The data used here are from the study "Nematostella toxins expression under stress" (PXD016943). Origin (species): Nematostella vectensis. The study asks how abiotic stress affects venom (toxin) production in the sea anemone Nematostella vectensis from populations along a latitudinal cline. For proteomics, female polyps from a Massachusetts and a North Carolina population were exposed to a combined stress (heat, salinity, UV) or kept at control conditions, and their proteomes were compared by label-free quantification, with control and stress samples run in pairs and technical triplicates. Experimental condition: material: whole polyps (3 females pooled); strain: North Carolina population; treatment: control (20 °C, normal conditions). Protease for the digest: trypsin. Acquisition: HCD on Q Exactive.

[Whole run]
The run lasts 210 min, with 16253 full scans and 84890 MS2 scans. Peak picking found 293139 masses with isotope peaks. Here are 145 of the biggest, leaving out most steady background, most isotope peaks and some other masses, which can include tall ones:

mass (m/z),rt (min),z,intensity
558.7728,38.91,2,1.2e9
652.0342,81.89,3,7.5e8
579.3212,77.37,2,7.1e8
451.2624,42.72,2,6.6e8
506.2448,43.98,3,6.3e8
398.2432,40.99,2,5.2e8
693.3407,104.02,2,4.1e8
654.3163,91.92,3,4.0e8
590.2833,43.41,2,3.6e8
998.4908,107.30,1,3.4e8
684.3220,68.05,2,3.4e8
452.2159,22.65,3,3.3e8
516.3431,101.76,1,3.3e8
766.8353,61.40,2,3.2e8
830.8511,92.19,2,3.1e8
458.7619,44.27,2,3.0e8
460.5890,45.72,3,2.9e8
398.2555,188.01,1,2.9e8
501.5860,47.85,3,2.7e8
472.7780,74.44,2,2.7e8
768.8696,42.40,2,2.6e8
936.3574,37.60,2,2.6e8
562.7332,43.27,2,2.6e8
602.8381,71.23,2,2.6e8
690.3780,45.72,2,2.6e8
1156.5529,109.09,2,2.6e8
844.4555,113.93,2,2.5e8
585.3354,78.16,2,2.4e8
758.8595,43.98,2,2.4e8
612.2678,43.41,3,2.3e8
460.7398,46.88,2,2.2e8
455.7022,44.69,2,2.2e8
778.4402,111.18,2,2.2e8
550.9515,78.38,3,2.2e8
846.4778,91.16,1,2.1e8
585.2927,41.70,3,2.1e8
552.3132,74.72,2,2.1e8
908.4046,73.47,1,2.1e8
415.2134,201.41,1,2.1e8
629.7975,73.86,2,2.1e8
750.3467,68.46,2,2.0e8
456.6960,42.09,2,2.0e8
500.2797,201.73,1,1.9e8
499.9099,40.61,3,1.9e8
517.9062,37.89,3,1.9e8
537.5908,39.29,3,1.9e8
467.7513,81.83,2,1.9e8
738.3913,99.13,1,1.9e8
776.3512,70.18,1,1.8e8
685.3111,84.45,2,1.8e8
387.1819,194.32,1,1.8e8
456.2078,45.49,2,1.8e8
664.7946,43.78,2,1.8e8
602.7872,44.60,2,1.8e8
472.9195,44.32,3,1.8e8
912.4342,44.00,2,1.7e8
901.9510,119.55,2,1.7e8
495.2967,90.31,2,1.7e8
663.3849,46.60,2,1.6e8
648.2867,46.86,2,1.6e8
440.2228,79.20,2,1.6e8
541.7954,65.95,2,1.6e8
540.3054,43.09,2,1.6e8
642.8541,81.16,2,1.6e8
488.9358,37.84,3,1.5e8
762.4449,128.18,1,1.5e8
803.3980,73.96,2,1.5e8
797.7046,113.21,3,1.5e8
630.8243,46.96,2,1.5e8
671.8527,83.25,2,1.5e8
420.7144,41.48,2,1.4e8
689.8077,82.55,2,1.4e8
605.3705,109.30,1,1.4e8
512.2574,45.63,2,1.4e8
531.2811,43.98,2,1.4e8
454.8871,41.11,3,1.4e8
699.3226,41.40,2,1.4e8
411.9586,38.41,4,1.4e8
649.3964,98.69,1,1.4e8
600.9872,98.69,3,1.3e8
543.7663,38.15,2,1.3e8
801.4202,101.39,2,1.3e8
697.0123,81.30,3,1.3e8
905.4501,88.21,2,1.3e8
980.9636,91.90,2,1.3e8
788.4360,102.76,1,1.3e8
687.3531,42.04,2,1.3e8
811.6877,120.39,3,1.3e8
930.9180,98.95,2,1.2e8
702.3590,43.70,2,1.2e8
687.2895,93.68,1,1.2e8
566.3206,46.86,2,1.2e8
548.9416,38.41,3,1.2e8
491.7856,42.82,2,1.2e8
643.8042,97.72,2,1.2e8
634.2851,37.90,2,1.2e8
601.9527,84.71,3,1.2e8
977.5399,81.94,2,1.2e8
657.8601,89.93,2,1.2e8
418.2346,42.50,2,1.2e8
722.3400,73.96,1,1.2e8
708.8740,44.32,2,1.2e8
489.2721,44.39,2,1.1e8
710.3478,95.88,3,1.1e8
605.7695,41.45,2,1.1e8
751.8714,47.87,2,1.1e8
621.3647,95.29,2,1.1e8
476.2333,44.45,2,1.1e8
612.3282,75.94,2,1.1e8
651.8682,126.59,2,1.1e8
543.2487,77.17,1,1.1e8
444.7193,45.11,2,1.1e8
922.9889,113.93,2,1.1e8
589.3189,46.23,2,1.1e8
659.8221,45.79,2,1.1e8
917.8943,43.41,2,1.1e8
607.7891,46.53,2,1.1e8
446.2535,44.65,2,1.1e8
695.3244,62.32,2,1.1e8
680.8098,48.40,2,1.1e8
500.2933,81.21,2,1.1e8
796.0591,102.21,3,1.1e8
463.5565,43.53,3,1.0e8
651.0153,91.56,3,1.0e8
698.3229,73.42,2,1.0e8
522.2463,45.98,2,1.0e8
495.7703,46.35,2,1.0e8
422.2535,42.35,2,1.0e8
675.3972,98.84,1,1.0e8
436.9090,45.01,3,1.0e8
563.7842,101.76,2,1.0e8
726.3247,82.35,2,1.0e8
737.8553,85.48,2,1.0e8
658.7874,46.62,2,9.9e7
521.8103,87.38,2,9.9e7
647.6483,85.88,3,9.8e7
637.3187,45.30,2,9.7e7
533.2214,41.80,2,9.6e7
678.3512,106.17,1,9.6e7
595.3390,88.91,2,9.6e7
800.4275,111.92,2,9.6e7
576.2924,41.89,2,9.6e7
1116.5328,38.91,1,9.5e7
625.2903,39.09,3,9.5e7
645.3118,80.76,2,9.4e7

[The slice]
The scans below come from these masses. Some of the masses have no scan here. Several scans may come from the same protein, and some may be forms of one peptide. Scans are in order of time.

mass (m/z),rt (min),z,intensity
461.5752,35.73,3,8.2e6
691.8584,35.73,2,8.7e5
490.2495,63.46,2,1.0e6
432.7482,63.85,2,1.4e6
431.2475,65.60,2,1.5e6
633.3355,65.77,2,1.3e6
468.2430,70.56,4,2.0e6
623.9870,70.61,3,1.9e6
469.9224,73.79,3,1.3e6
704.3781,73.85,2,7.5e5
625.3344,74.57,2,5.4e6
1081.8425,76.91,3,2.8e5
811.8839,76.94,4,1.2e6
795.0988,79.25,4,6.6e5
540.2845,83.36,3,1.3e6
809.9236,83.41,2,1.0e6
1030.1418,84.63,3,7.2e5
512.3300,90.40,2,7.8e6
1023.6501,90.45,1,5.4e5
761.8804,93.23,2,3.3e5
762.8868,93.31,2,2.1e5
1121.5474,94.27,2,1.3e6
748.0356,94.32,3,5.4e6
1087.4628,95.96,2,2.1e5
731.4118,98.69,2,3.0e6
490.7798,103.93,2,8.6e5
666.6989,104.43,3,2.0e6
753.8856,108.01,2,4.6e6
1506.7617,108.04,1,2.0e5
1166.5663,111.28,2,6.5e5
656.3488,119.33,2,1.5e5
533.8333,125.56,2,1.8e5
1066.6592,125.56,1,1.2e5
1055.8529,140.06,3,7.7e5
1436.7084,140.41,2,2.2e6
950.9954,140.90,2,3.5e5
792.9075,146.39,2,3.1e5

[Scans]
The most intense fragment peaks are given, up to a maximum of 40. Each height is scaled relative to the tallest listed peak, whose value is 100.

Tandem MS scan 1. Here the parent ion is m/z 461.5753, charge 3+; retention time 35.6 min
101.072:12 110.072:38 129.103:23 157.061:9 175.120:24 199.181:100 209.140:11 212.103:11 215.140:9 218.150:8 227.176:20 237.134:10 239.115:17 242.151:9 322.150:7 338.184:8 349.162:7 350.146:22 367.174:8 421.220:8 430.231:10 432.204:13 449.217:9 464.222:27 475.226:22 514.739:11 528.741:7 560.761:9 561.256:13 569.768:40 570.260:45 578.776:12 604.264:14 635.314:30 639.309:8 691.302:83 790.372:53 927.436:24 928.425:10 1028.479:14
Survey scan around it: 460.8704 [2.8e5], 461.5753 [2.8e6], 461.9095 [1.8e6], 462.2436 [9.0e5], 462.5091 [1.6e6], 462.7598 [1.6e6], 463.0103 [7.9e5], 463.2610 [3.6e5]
Fragment ions:
101.072 Q immonium
110.072 H immonium
175.120 y1
199.181 a2
209.140 int HV-CO
227.176 b2
237.134 int HV
239.115 int TH
242.151 int LQ
338.184 int THV
349.162 int QTH-H2O
367.174 int QTH
464.222 y8++
475.226 y4
514.739 y9++
569.768 y10-H2O++
570.260 y10-NH3++
578.776 y10++
604.264 y5
635.314 y11++
691.302 y6
790.372 y7
927.436 y8
1028.479 y9
ID: LLQTHVSEGNER, probability 99%
From: alanine transaminase (NEMVEDRAFT_v1g236165, A7T0S1)

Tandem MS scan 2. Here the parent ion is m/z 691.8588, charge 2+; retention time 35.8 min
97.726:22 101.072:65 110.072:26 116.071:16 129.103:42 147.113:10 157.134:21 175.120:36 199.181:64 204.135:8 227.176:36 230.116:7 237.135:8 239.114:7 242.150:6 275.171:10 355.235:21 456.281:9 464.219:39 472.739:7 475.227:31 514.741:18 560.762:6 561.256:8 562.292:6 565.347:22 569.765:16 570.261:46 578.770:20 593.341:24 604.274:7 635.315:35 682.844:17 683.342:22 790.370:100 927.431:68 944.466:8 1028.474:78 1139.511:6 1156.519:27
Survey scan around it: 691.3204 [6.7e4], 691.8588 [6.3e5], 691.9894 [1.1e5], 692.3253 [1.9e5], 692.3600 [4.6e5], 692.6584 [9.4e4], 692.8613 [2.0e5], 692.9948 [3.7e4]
Same neutral mass as scan 1, in a different charge state and at about the same time. Shared peaks include scan 1's y5, y7, y8, y8++, y9, y9++, y10++ and y11++.
Fragment ions:
101.072 Q immonium
110.072 H immonium
175.120 y1
199.181 a2
227.176 b2
230.116 int QT
237.135 int HV
239.114 int TH
242.150 int LQ
355.235 b3
456.281 b4
464.219 y8++
475.227 y4
514.741 y9++
565.347 a5
569.765 y10-H2O++
570.261 y10-NH3++
578.770 y10++
593.341 b5
604.274 y5
635.315 y11++
682.844 precursor-H2O++
683.342 precursor-NH3++
790.370 y7
927.431 y8
1028.474 y9
1139.511 y10-NH3
ID: LLQTHVSEGNER, probability 99%
From: alanine transaminase (NEMVEDRAFT_v1g236165, A7T0S1)

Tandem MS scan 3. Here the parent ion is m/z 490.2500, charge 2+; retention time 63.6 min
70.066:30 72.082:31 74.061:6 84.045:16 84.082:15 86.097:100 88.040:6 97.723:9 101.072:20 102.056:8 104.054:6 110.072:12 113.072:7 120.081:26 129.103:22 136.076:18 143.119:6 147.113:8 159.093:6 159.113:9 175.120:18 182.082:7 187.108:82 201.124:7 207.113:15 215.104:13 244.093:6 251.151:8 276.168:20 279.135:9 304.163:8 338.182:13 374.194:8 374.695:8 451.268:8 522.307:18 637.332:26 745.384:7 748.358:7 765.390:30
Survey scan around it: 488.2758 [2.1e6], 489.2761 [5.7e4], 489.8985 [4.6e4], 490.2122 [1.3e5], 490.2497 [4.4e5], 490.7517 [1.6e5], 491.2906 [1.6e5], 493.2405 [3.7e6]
Fragment ions:
72.082 V immonium
84.045 Q-NH3 immonium
86.097 L/I immonium
88.040 a1
101.072 Q immonium
136.076 Y immonium
175.120 y1
187.108 a2
215.104 b2
244.093 int QD
338.182 y2
374.194 y6-H2O++
451.268 y3
522.307 y4
637.332 y5
748.358 y6-NH3
765.390 y6
ID: DVQDALYR, probability 99%
From: Uncharacterized protein (NEMVEDRAFT_v1g245778, A7SJY6)

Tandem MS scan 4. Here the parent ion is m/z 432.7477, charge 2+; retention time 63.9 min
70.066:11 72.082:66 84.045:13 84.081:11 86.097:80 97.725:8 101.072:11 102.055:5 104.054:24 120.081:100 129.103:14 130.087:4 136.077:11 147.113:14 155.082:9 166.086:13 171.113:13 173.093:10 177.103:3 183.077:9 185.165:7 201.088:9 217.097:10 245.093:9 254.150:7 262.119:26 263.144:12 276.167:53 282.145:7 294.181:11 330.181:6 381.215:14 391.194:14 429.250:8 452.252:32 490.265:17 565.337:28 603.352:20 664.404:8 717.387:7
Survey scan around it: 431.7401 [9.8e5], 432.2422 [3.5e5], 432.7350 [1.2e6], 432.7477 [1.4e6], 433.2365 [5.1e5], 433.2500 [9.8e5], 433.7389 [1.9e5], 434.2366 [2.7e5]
Fragment ions:
72.082 V immonium
84.045 E-H2O immonium
84.081 K-NH3 immonium
86.097 L/I immonium
102.055 a1
120.081 F immonium
129.103 y1-H2O
130.087 y1-NH3
147.113 y1
171.113 int AV
173.093 a2
183.077 b2-H2O
201.088 b2
282.145 b3-H2O
294.181 y2
381.215 y3
452.252 y4
565.337 y5
664.404 y6
ID: EAVLASFK, probability 99%
From: alanine transaminase (NEMVEDRAFT_v1g236165, A7T0S1)
Likely also present: FNLVDTR (2+, m/z 432.74): b2 262.119, y2 276.167, y3 391.194, y4 490.265, y5 603.352, y6 717.387

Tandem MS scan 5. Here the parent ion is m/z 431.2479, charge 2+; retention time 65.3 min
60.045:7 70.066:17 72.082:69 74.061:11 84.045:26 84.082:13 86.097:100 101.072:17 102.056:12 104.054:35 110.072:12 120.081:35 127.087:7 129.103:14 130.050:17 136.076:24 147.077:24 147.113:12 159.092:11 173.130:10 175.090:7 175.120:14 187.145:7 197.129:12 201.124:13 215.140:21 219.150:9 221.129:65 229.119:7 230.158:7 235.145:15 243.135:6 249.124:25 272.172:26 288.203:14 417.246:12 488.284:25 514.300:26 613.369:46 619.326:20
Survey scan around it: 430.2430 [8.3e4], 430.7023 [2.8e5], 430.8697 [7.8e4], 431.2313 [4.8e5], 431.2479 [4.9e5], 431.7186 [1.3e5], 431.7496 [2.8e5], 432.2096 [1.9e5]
Fragment ions:
70.066 P immonium
72.082 V immonium
74.061 a1
84.045 E-H2O immonium
86.097 L/I immonium
102.056 E immonium
120.081 F immonium
175.120 y1
197.129 int VP
215.140 int EL-CO
221.129 a2
243.135 int EL
249.124 b2
288.203 y2
417.246 y3
514.300 y4
613.369 y5
ID: TFVPELR, probability 85%
From: Photolyase/cryptochrome alpha/beta domain-containing protein (NEMVEDRAFT_v1g106211, A7S6B4)

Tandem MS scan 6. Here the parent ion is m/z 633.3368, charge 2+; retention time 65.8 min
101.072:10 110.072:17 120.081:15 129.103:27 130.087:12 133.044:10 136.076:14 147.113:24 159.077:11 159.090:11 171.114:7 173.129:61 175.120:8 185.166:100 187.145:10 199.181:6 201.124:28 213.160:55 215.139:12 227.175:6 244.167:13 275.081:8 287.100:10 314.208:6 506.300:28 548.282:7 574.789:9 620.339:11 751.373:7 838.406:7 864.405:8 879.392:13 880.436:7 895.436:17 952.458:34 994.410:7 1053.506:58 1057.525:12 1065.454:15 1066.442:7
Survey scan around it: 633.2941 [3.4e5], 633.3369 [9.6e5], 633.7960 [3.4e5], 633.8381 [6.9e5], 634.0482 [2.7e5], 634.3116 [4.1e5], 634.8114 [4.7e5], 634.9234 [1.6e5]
Fragment ions:
129.103 y1-H2O
130.087 y1-NH3
136.076 Y immonium
147.113 y1
159.077 int TG
185.166 a2
187.145 int LT-CO
213.160 b2
215.139 int LT
314.208 b3
506.300 y4
574.789 y11-H2O++
620.339 y5
895.436 y8
952.458 y9
1053.506 y10
ID: VLTGGSMNPYVK, probability 99%
From: alanine transaminase (NEMVEDRAFT_v1g236165, A7T0S1)

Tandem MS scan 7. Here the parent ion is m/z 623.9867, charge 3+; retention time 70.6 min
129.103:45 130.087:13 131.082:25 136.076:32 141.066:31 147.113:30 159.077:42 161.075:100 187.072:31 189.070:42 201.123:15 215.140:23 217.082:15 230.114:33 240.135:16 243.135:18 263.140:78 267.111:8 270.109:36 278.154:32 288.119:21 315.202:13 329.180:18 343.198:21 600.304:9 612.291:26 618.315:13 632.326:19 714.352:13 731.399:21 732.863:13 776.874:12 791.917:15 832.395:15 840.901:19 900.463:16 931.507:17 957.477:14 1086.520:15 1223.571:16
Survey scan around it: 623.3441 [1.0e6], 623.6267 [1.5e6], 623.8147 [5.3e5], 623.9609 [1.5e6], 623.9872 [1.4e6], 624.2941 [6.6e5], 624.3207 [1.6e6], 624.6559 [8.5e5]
Fragment ions:
131.082 a2
141.066 b2-H2O
159.077 b2
263.140 y2
270.109 b3-H2O
288.119 b3
600.304 y15+++
618.315 precursor-NH3+++
714.352 y6
791.917 y13++
900.463 b8
ID: ASELEKELQQGHEKPF, probability 90%
From: alanine transaminase (NEMVEDRAFT_v1g236165, A7T0S1)

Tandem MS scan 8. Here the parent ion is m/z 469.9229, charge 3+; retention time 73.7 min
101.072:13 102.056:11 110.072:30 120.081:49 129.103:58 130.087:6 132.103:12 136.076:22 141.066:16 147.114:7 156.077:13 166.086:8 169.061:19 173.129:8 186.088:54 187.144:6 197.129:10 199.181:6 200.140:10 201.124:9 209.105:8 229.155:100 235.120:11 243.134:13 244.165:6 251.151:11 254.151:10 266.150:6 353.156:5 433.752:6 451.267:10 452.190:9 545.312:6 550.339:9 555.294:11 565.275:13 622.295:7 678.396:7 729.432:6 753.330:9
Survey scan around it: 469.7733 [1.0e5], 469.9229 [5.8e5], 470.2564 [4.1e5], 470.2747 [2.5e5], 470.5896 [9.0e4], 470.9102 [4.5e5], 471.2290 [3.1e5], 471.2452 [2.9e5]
Fragment ions:
110.072 H immonium
132.103 y1
169.061 b2-NH3
186.088 b2
229.155 y2
433.752 y8++
545.312 y5
555.294 y11++
729.432 y7
ID: ANIGDAHALGMKPL, probability 99%
From: alanine transaminase (NEMVEDRAFT_v1g236165, A7T0S1)

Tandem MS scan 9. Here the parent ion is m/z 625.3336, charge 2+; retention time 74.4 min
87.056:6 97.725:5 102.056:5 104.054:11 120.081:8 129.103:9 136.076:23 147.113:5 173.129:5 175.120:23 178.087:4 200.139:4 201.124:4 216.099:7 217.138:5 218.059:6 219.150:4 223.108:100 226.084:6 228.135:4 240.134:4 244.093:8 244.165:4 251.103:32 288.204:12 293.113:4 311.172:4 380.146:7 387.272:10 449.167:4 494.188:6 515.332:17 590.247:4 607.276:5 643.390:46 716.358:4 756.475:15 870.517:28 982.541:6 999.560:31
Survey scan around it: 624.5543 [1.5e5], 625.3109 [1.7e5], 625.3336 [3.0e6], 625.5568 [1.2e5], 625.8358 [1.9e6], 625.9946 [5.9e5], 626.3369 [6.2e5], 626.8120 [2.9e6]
Fragment ions:
87.056 N immonium
102.056 E immonium
136.076 Y immonium
175.120 y1
200.139 int NI-CO
216.099 int EN-CO
223.108 a2
226.084 int EN-H2O
228.135 int NI
244.093 int EN
251.103 b2
288.204 y2
293.113 int YE
380.146 b3
387.272 y3
494.188 b4
515.332 y4
590.247 b5-NH3
607.276 b5
643.390 y5
756.475 y6
870.517 y7
982.541 y8-NH3
999.560 y8
ID: SYENIQQVIR, probability 99%
From: alanine transaminase (NEMVEDRAFT_v1g236165, A7T0S1)

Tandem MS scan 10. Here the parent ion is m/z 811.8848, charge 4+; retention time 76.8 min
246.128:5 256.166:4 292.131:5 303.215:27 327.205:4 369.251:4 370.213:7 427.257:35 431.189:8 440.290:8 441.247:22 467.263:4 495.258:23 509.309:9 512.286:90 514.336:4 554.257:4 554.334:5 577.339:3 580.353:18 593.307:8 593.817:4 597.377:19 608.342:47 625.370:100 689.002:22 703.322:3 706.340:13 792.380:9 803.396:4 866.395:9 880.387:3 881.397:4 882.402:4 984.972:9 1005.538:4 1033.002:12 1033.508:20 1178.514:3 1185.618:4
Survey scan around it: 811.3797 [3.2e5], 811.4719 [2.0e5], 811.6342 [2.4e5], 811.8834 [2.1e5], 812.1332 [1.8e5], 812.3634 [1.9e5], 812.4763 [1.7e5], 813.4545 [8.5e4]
Fragment ions:
303.215 y2
431.189 b4
593.307 y10++
689.002 y18+++
706.340 y12-NH3++
1033.002 y18++
1033.508 y18++ isotope
1178.514 b11
1185.618 y10
ID: SQQSPTYQGSNPPWAANQDPYHGALEDKR via the M+2 peak, probability 50%; else SQQSPTYQGSNPPWAAN(deam)QDPYHGALEDKR via the M+1 peak, probability 5%
Either deamidation, or the instrument picked a heavier isotope.
From: Uncharacterized protein (NEMVEDRAFT_v1g245778, A7SJY6), if the peptide is right

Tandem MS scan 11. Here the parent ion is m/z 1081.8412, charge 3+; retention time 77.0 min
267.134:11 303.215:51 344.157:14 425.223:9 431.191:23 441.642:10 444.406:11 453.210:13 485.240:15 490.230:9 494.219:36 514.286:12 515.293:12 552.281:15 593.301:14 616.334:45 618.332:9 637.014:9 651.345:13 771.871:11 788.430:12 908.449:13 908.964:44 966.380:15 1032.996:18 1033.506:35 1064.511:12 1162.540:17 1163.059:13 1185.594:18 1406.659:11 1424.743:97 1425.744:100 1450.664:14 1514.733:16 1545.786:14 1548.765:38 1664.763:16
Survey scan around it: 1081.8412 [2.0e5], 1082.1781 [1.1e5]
Fragment ions:
303.215 y2
344.157 b3
431.191 b4
490.230 int PTYQ
593.301 y10++
771.871 y13++
788.430 y7
908.449 y8-NH3
1032.996 y18++
1033.506 y18++ isotope
1162.540 y21++
1185.594 y10
1450.664 y26++
ID: SQQSPTYQGSN(deam)PPWAANQDPYHGALEDKR, probability 70%; else SQQSPTYQGSNPPWAANQDPYHGALEDKR via the M+1 peak, probability 15%
Either deamidation, or the instrument picked a heavier isotope.
From: Uncharacterized protein (NEMVEDRAFT_v1g245778, A7SJY6)

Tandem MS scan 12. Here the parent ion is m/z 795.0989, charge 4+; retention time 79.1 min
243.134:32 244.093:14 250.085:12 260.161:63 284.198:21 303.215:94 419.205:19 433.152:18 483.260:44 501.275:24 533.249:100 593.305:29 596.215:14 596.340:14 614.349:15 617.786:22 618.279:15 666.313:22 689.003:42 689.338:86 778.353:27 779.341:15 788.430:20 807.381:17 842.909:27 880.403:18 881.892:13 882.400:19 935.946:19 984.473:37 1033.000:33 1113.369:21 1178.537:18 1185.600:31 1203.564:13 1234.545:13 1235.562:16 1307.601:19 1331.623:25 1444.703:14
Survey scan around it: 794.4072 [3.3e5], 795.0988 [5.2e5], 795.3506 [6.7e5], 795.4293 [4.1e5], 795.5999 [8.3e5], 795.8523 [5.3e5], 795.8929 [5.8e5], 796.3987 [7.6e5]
Fragment ions:
303.215 y2
433.152 b5
593.305 y10++
596.215 b6
689.003 y18+++
689.338 y18+++ isotope
788.430 y7
807.381 y14++
842.909 y15++
935.946 y16++
984.473 y17++
1033.000 y18++
1113.369 b10
1185.600 y10
ID: SGGC(cam)AYQDC(cam)NPPWAANQDPYHGALEDKR, probability 90%
From: Uncharacterized protein (NEMVEDRAFT_v1g245778, A7SJY6)

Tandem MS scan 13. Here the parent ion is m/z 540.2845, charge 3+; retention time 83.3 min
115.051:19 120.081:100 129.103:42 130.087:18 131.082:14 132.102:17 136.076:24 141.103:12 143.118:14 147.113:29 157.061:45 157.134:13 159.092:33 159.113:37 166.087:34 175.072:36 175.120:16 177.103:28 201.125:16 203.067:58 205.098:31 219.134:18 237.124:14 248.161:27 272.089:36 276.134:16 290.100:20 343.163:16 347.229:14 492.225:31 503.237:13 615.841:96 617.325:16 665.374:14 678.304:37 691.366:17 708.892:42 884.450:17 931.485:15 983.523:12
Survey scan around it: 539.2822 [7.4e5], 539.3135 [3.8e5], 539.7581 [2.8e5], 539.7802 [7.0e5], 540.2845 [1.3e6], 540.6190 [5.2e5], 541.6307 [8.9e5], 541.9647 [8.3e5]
Fragment ions:
129.103 y1-H2O
130.087 y1-NH3
147.113 y1
175.072 a2
203.067 b2
248.161 y2
272.089 b3-H2O
290.100 b3
347.229 y3
615.841 y11++
665.374 y12++
708.892 y13++
ID: SDSVGLEAIREDVTK, probability 90%
From: alanine transaminase (NEMVEDRAFT_v1g236165, A7T0S1)

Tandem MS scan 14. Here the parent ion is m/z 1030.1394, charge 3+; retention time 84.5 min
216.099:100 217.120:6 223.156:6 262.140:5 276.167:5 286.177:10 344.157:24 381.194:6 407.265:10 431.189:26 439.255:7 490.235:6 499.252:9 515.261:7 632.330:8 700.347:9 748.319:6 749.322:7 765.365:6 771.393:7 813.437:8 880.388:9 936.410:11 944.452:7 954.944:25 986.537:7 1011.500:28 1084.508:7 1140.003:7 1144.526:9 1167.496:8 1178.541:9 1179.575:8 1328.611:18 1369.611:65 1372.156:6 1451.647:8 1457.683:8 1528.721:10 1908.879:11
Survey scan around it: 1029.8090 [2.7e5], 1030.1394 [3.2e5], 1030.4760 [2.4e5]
Fragment ions:
216.099 b2
262.140 y2
344.157 b3
381.194 int PPW
431.189 b4
490.235 int PTYQ
515.261 y9++
632.330 y6
954.944 y17++
1011.500 y9-H2O
1144.526 y10
1328.611 y24++
1369.611 y12-NH3
1457.683 y13
1528.721 y14
1908.879 y17
ID: SQQSPTYQGSNPPWAANQDPYHGALEDK via the M+2 peak, probability 75%; else SQQSPTYQGSN(deam)PPWAANQDPYHGALEDK via the M+1 peak, probability 10%
Either deamidation, or the instrument picked a heavier isotope.
From: Uncharacterized protein (NEMVEDRAFT_v1g245778, A7SJY6)

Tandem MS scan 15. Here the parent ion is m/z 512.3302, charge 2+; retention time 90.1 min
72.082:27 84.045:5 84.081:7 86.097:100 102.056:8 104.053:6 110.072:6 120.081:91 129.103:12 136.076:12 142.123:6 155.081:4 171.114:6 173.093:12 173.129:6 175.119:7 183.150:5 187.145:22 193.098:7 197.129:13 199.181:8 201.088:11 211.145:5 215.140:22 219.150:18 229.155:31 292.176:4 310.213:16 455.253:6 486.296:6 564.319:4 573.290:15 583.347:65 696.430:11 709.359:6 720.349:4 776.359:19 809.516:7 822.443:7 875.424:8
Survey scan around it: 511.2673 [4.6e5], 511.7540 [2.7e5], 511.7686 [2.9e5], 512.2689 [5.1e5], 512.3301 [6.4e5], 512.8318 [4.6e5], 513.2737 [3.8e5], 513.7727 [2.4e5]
Fragment ions:
84.045 E-H2O immonium
84.081 K-NH3 immonium
86.097 L/I immonium
102.056 E immonium
129.103 y1-H2O
183.150 int LP-CO
187.145 a2
197.129 b2-H2O
211.145 int LP
215.140 b2
292.176 y5++
310.213 b3-H2O
486.296 y4
583.347 y5
696.430 y6
809.516 y7
ID: LTILPPIEK, probability 98%
From: alanine transaminase (NEMVEDRAFT_v1g236165, A7T0S1)

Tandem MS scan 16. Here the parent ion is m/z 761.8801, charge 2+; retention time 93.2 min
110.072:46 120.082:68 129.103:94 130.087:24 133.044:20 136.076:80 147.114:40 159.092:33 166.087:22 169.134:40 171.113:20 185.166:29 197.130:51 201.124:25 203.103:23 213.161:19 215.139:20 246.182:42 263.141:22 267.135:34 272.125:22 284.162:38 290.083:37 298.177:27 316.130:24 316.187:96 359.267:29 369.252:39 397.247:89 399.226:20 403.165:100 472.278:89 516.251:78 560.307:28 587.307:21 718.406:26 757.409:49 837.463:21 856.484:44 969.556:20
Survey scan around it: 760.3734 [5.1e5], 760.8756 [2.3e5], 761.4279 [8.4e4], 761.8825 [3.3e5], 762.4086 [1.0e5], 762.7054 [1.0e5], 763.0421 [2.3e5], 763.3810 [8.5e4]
Fragment ions:
129.103 y1-H2O
130.087 y1-NH3
136.076 Y immonium
147.114 y1
246.182 y2
399.226 int EIVG
472.278 y4
587.307 y5
757.409 y7
856.484 y8
969.556 y9
ID: GGYM(ox)EIVGLDPEVK, probability 99%
From: alanine transaminase (NEMVEDRAFT_v1g236165, A7T0S1)

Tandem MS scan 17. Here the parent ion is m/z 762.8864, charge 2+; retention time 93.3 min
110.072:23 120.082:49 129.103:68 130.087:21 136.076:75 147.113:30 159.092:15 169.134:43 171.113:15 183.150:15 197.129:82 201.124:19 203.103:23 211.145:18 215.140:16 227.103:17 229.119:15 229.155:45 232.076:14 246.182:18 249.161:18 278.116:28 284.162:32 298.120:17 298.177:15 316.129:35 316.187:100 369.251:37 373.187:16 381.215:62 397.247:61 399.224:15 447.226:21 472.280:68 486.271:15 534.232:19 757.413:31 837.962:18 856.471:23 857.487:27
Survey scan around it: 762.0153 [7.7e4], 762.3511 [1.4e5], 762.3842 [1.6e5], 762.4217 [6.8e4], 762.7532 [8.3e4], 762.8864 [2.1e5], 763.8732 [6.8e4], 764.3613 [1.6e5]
Fragment ions:
129.103 y1-H2O
130.087 y1-NH3
136.076 Y immonium
147.113 y1
229.155 y2-NH3
246.182 y2
278.116 b3
399.224 int EIVG
472.280 y4
757.413 y7
856.471 y8
ID: GGYM(ox)EIVGLDPEVK via the M+2 peak, probability 85%
From: alanine transaminase (NEMVEDRAFT_v1g236165, A7T0S1)

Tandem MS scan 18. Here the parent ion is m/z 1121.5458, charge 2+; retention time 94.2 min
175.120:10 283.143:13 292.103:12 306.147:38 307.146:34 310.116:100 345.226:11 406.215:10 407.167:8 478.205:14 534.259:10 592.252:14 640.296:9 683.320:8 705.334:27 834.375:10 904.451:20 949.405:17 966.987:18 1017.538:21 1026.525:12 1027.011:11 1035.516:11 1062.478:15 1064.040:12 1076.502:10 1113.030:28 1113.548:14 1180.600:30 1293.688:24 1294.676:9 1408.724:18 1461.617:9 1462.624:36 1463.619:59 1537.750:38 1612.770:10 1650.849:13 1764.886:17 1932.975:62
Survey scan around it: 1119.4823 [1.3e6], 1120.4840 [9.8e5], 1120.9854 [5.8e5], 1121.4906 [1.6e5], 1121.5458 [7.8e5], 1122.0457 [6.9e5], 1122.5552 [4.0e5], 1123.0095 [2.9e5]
Fragment ions:
175.120 y1
283.143 int PAN
292.103 b3-H2O
310.116 b3
345.226 y3
407.167 b4
478.205 b5
592.252 b6
640.296 int PANIED
705.334 b7
834.375 b8
904.451 y9
949.405 b9
966.987 y18++
1017.538 y10
1026.525 y19-H2O++
1027.011 y19-NH3++
1035.516 y19++
1062.478 b10
1064.040 y20++
1113.030 precursor-NH3++
1180.600 y11
1293.688 y12
1408.724 y13
1537.750 y14
1650.849 y15
1764.886 y16
1932.975 y18
ID: DGHPANIEDIYLTNGASEGIR, probability 99%
From: alanine transaminase (NEMVEDRAFT_v1g236165, A7T0S1)

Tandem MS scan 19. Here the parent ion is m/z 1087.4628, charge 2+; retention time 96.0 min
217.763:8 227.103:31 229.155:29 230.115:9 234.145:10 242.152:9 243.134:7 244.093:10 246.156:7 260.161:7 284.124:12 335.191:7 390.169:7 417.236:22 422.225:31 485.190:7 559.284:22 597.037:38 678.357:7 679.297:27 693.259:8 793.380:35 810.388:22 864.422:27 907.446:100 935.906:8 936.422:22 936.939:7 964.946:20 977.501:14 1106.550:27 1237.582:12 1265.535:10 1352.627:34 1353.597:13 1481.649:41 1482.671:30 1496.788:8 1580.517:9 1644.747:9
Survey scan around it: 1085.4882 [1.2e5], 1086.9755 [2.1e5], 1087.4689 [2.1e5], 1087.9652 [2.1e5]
Fragment ions:
234.145 y2
284.124 int GPE
335.191 y3
390.169 int PEY
422.225 y4
559.284 y5
693.259 b6
793.380 y7
864.422 y8
935.906 y16++
977.501 y9
1106.550 y10
1237.582 y11
1352.627 y12
1481.649 y13
1644.747 y14
ID: DMGPEYEDMELASFHSTSK, probability 99%
From: alanine transaminase (NEMVEDRAFT_v1g236165, A7T0S1)

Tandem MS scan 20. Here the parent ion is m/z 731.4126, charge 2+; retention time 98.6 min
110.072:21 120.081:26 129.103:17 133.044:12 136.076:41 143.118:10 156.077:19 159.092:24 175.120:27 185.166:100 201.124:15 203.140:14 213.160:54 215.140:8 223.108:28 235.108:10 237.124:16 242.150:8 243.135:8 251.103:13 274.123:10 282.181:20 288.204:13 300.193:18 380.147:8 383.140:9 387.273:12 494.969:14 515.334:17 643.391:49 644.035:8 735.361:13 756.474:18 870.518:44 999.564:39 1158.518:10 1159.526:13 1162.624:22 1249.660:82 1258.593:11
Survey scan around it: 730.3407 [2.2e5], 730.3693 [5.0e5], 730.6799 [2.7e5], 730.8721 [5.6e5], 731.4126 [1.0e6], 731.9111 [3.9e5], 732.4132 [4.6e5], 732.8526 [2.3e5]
Against scan 9, this peptide measures about 212.16 Da heavier. Recurring here: that scan's y1, y2, y3, y4, y5, y6, y7 and y8.
Fragment ions:
136.076 Y immonium
175.120 y1
185.166 a2
201.124 int LS
213.160 b2
223.108 int SY-CO
242.150 int IQ
251.103 int SY
282.181 b3-H2O
288.204 y2
300.193 b3
380.147 int SYE
387.273 y3
515.334 y4
643.391 y5
756.474 y6
870.518 y7
999.564 y8
1162.624 y9
1249.660 y10
ID: VLSYENIQQVIR, probability 99%
From: alanine transaminase (NEMVEDRAFT_v1g236165, A7T0S1)

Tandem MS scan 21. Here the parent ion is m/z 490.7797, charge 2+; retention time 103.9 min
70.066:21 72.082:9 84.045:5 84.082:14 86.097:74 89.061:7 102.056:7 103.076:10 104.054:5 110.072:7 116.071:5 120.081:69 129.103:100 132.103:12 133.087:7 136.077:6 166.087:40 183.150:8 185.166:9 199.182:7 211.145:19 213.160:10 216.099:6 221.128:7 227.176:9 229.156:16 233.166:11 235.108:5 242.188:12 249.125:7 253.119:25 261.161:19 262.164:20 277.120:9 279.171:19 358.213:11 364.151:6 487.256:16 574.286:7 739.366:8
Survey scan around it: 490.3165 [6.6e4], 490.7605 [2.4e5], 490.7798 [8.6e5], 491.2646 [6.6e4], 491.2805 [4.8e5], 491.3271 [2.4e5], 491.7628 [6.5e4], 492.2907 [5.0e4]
Fragment ions:
70.066 P immonium
84.045 E-H2O immonium
84.082 K-NH3 immonium
86.097 L/I immonium
102.056 E immonium
120.081 F immonium
166.087 y1
235.108 y2-H2O
242.188 b2
253.119 y2
358.213 int PLF
364.151 y3-H2O
487.256 int PLFE
574.286 int PLFES
739.366 y6
ID: LKPLFESF, probability 30%
From: alanine transaminase (NEMVEDRAFT_v1g236165, A7T0S1), if the peptide is right

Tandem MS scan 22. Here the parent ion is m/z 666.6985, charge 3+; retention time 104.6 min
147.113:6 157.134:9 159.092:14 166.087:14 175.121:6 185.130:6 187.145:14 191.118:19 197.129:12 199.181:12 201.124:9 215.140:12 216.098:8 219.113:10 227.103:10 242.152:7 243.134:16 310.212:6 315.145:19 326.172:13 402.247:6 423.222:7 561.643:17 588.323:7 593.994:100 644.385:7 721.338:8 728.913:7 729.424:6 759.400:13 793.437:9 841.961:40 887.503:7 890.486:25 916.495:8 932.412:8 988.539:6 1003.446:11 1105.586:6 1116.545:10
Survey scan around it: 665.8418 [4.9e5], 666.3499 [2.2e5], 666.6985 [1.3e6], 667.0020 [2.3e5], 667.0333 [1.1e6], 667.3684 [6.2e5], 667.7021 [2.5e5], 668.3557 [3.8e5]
Fragment ions:
175.121 y1
191.118 a2
219.113 b2
326.172 int PEV
402.247 y3
561.643 y14+++
593.994 y15+++
644.385 y5
728.913 y12++
759.400 y6
793.437 y13++
841.961 y14++
887.503 y7
890.486 y15++
988.539 y8
ID: FAPPEVIQQTKDELLNR, probability 99%
From: Uncharacterized protein (NEMVEDRAFT_v1g245778, A7SJY6)

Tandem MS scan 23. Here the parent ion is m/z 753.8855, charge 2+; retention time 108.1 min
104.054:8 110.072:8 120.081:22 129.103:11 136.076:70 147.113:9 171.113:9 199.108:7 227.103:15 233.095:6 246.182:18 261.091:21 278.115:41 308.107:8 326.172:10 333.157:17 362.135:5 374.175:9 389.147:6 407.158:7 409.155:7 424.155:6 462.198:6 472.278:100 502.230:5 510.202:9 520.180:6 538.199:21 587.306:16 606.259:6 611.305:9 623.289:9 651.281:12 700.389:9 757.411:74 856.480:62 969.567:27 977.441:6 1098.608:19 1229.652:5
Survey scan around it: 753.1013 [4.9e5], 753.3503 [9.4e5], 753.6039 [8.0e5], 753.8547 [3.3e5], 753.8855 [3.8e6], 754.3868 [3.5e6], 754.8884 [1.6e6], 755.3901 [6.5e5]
Against scan 16, this peptide measures about 15.99 Da lighter. Shared peaks include that scan's y1, y2, y4, y5, y7, y8 and y9.
Fragment ions:
104.054 M immonium
129.103 y1-H2O
136.076 Y immonium
147.113 y1
171.113 int GL
199.108 int PE-CO
227.103 int PE
233.095 int ME-CO
246.182 y2
261.091 int ME
278.115 b3
326.172 int LDP
374.175 int MEI
409.155 b4
424.155 int YME
472.278 y4
510.202 a5
538.199 b5
587.306 y5
623.289 a6
651.281 b6
700.389 y6
757.411 y7
856.480 y8
969.567 y9
1098.608 y10
1229.652 y11
ID: GGYMEIVGLDPEVK, probability 99%
From: alanine transaminase (NEMVEDRAFT_v1g236165, A7T0S1)

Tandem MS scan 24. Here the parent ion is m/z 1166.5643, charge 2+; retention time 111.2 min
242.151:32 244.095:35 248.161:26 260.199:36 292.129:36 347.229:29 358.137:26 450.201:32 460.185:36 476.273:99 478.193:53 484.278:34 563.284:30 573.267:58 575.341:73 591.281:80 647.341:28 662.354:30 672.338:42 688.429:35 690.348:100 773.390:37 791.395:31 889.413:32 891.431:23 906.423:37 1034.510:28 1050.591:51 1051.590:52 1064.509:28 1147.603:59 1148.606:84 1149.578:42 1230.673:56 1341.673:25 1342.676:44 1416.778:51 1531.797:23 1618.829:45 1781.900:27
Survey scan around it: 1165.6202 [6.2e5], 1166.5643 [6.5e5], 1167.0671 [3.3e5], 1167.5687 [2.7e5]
Fragment ions:
248.161 y2
292.129 b3
347.229 y3
1064.509 y20++
1230.673 y11
1416.778 y13
1531.797 y14
1618.829 y15
1781.900 y16
ID: GFSMGAYSDSVGLEAIREDVTK, probability 90%
From: alanine transaminase (NEMVEDRAFT_v1g236165, A7T0S1)

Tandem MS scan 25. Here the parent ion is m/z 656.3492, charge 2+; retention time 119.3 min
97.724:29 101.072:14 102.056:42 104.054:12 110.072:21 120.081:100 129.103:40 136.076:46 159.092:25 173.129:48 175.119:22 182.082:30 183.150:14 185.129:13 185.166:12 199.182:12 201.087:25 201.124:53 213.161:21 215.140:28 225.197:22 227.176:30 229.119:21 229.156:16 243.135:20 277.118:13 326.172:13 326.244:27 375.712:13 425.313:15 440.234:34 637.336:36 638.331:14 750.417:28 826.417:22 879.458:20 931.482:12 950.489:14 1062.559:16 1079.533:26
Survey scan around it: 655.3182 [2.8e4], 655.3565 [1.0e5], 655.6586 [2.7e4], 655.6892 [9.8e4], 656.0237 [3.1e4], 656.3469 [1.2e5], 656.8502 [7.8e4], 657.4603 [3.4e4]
Fragment ions:
102.056 y1-H2O
110.072 H immonium
215.140 y2-H2O
375.712 b7++
440.234 b8++
637.336 b6
750.417 b7
879.458 b8
950.489 b9
1079.533 b10
ID: HDLTAVIEAELT, probability 65%
From: Uncharacterized protein (NEMVEDRAFT_v1g245778, A7SJY6), if the peptide is right

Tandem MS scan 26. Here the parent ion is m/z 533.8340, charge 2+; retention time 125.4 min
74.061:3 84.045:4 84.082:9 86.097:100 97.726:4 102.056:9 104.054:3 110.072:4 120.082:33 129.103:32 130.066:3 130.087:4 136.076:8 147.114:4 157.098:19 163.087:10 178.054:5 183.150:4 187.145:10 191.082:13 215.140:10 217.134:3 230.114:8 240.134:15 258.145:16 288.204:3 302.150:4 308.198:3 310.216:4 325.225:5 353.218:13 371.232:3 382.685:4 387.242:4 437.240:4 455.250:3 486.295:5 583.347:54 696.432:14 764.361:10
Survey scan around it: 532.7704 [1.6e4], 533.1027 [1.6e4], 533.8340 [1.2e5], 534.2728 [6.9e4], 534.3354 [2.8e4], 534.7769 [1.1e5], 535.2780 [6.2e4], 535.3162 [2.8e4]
Compared with scan 15, this peptide measures about 43.01 Da heavier. Recurring here: scan 15's y4, y5 and y6. Moved by the same mass: scan 15's b2 to 258.145.
Fragment ions:
74.061 T immonium
84.045 E-H2O immonium
84.082 K-NH3 immonium
86.097 L/I immonium
102.056 E immonium
129.103 a1
130.087 y1-NH3
147.114 y1
157.098 b1
187.145 int TI-CO
215.140 int TI
240.134 b2-H2O
258.145 b2
308.198 int LPP
353.218 b3-H2O
371.232 b3
437.240 int PPIE
486.295 y4
583.347 y5
696.432 y6
ID: (carb)-LTILPPIEK, probability 85%
From: alanine transaminase (NEMVEDRAFT_v1g236165, A7T0S1)

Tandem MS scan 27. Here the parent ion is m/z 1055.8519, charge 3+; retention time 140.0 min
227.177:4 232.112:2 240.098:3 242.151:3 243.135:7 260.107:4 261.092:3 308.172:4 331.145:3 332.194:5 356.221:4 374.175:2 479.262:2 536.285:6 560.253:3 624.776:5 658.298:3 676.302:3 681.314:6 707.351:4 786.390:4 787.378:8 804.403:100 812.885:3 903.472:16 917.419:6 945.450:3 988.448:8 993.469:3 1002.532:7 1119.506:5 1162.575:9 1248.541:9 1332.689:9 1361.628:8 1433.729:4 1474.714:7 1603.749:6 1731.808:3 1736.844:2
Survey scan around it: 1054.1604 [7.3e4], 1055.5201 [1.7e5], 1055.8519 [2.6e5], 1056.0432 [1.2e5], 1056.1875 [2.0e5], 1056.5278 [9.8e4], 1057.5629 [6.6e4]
Fragment ions:
227.177 int LL
232.112 int C(cam)V-CO
243.135 int EL
260.107 int C(cam)V
261.092 int ME
308.172 b3
331.145 int GLC(cam)
332.194 y3
356.221 int ELL
374.175 int MEL
479.262 y4
536.285 y5
560.253 b10++
624.776 b11++
681.314 b12++
707.351 y7
787.378 y8-NH3
804.403 y8
903.472 y9
917.419 b8
945.450 b17++
988.448 b9
993.469 b18-NH3++
1002.532 y10
1119.506 b10
1162.575 y11
1248.541 b11
1332.689 y13
1361.628 b12
1433.729 y14
1474.714 b13
1603.749 b14
1731.808 b15
ID: GLHPDSFYAMELLEQTGLC(cam)VVPGNGFGQK via the M+1 peak, probability 99%
From: alanine transaminase (NEMVEDRAFT_v1g236165, A7T0S1)

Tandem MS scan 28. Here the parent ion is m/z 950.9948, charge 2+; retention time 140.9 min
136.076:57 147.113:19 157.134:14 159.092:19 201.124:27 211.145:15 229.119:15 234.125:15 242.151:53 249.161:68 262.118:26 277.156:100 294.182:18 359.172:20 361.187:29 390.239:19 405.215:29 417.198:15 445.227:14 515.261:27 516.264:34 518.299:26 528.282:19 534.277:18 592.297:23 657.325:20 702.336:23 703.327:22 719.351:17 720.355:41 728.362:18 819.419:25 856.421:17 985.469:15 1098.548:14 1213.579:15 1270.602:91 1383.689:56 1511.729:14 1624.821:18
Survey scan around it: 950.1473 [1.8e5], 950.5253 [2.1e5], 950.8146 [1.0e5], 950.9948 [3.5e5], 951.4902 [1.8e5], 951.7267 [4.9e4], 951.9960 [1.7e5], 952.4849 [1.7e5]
Fragment ions:
136.076 Y immonium
147.113 y1
201.124 int DL-CO
229.119 int DL
242.151 int LQ
249.161 a2
277.156 b2
294.182 y2
390.239 b3
405.215 int YLQ
518.299 b4
528.282 y4
657.325 y5
728.362 y6
856.421 y7
985.469 y8
1098.548 y9
1213.579 y10
1270.602 y11
1383.689 y12
1511.729 y13
1624.821 y14
ID: IYLQLGDLEQAESFFK, probability 99%
From: Trafficking protein particle complex subunit 12 (NEMVEDRAFT_v1g122372, A7SL85)

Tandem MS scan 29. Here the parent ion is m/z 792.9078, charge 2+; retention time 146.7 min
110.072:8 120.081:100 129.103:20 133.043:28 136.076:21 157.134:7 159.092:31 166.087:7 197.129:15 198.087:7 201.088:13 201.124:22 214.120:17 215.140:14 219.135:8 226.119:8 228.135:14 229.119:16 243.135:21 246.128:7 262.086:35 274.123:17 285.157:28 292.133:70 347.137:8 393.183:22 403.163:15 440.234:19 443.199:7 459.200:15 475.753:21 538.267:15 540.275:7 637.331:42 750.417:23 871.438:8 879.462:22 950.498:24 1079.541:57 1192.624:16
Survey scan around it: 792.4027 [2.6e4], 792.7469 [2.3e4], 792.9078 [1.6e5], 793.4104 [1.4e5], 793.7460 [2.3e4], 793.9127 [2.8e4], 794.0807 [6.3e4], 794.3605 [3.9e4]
Fragment ions:
110.072 H immonium
133.043 C(cam) immonium
197.129 int LT-H2O
201.088 int EA
201.124 int DL-CO
215.140 int LT
229.119 int DL
243.135 int IE
262.086 int TC(cam)
274.123 y2-H2O
292.133 y2
393.183 y3
440.234 b8++
475.753 b9++
538.267 b5
540.275 b10++
637.331 b6
750.417 b7
879.462 b8
950.498 b9
1079.541 b10
1192.624 b11
ID: HDLTAVIEAELTC(cam)L, probability 99%
From: Uncharacterized protein (NEMVEDRAFT_v1g245778, A7SJY6)

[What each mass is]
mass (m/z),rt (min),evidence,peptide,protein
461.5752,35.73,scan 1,LLQTHVSEGNER,alanine transaminase (A7T0S1)
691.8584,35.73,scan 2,LLQTHVSEGNER,alanine transaminase (A7T0S1)
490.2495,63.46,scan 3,DVQDALYR,Uncharacterized protein (A7SJY6)
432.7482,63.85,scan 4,EAVLASFK,alanine transaminase (A7T0S1)
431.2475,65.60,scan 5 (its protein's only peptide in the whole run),TFVPELR,Photolyase/cryptochrome alpha/beta domain-containing protein (A7S6B4) (rests on one peptide)
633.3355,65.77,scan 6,VLTGGSMNPYVK,alanine transaminase (A7T0S1)
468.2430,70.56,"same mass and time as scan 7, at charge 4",ASELEKELQQGHEKPF,alanine transaminase (A7T0S1)
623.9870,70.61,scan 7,ASELEKELQQGHEKPF,alanine transaminase (A7T0S1)
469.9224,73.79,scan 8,ANIGDAHALGMKPL,alanine transaminase (A7T0S1)
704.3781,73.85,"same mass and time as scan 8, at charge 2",ANIGDAHALGMKPL,alanine transaminase (A7T0S1)
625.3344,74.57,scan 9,SYENIQQVIR,alanine transaminase (A7T0S1)
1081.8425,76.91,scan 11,SQQSPTYQGSN(deam)PPWAANQDPYHGALEDKR (uncertain),Uncharacterized protein (A7SJY6)
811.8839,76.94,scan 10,SQQSPTYQGSNPPWAANQDPYHGALEDKR via the M+2 peak (uncertain),"Uncharacterized protein (A7SJY6), if the peptide is right"
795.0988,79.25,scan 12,SGGC(cam)AYQDC(cam)NPPWAANQDPYHGALEDKR,Uncharacterized protein (A7SJY6)
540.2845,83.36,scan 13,SDSVGLEAIREDVTK,alanine transaminase (A7T0S1)
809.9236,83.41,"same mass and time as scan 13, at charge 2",SDSVGLEAIREDVTK,alanine transaminase (A7T0S1)
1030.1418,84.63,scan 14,SQQSPTYQGSNPPWAANQDPYHGALEDK via the M+2 peak (uncertain),Uncharacterized protein (A7SJY6)
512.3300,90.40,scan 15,LTILPPIEK,alanine transaminase (A7T0S1)
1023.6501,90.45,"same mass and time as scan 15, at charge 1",LTILPPIEK,alanine transaminase (A7T0S1)
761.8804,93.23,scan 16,GGYM(ox)EIVGLDPEVK,alanine transaminase (A7T0S1)
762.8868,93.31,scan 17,GGYM(ox)EIVGLDPEVK via the M+2 peak,alanine transaminase (A7T0S1)
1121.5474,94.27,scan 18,DGHPANIEDIYLTNGASEGIR,alanine transaminase (A7T0S1)
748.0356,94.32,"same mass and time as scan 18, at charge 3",DGHPANIEDIYLTNGASEGIR,alanine transaminase (A7T0S1)
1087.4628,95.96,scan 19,DMGPEYEDMELASFHSTSK,alanine transaminase (A7T0S1)
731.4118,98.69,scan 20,VLSYENIQQVIR,alanine transaminase (A7T0S1)
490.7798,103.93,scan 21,LKPLFESF (only a guess),"alanine transaminase (A7T0S1), if the peptide is right"
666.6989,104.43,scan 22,FAPPEVIQQTKDELLNR,Uncharacterized protein (A7SJY6)
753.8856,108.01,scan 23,GGYMEIVGLDPEVK,alanine transaminase (A7T0S1)
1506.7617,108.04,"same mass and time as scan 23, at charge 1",GGYMEIVGLDPEVK,alanine transaminase (A7T0S1)
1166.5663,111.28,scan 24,GFSMGAYSDSVGLEAIREDVTK,alanine transaminase (A7T0S1)
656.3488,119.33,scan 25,HDLTAVIEAELT (uncertain),"Uncharacterized protein (A7SJY6), if the peptide is right"
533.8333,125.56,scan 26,(carb)-LTILPPIEK,alanine transaminase (A7T0S1)
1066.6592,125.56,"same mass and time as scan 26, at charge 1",(carb)-LTILPPIEK,alanine transaminase (A7T0S1)
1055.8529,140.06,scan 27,GLHPDSFYAMELLEQTGLC(cam)VVPGNGFGQK via the M+1 peak,alanine transaminase (A7T0S1)
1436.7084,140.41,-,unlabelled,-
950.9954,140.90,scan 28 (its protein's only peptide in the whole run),IYLQLGDLEQAESFFK,Trafficking protein particle complex subunit 12 (A7SL85) (rests on one peptide)
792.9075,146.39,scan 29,HDLTAVIEAELTC(cam)L,Uncharacterized protein (A7SJY6)

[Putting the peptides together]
- Scans 1, 2, 4, 6, 7, 8, 9, 13, 15, 16, 17, 18, 19, 20, 23, 24, 26 and 27: 14 peptides of alanine transaminase (NEMVEDRAFT_v1g236165, A7T0S1). These scans cover residues 19-30, 44-59, 65-78, 116-137, 143-163, 168-179, 249-260, 295-313, 323-336, 379-386, 431-459 and 467-475 of its 496 residues. Scan 21 may belong here too.
- Scans 3, 11, 12, 14, 22 and 29: 6 peptides of Uncharacterized protein (NEMVEDRAFT_v1g245778, A7SJY6). These scans cover residues 62-90, 119-146, 218-231, 237-253 and 302-309 of its 375 residues. Scans 10 and 25 may belong here too.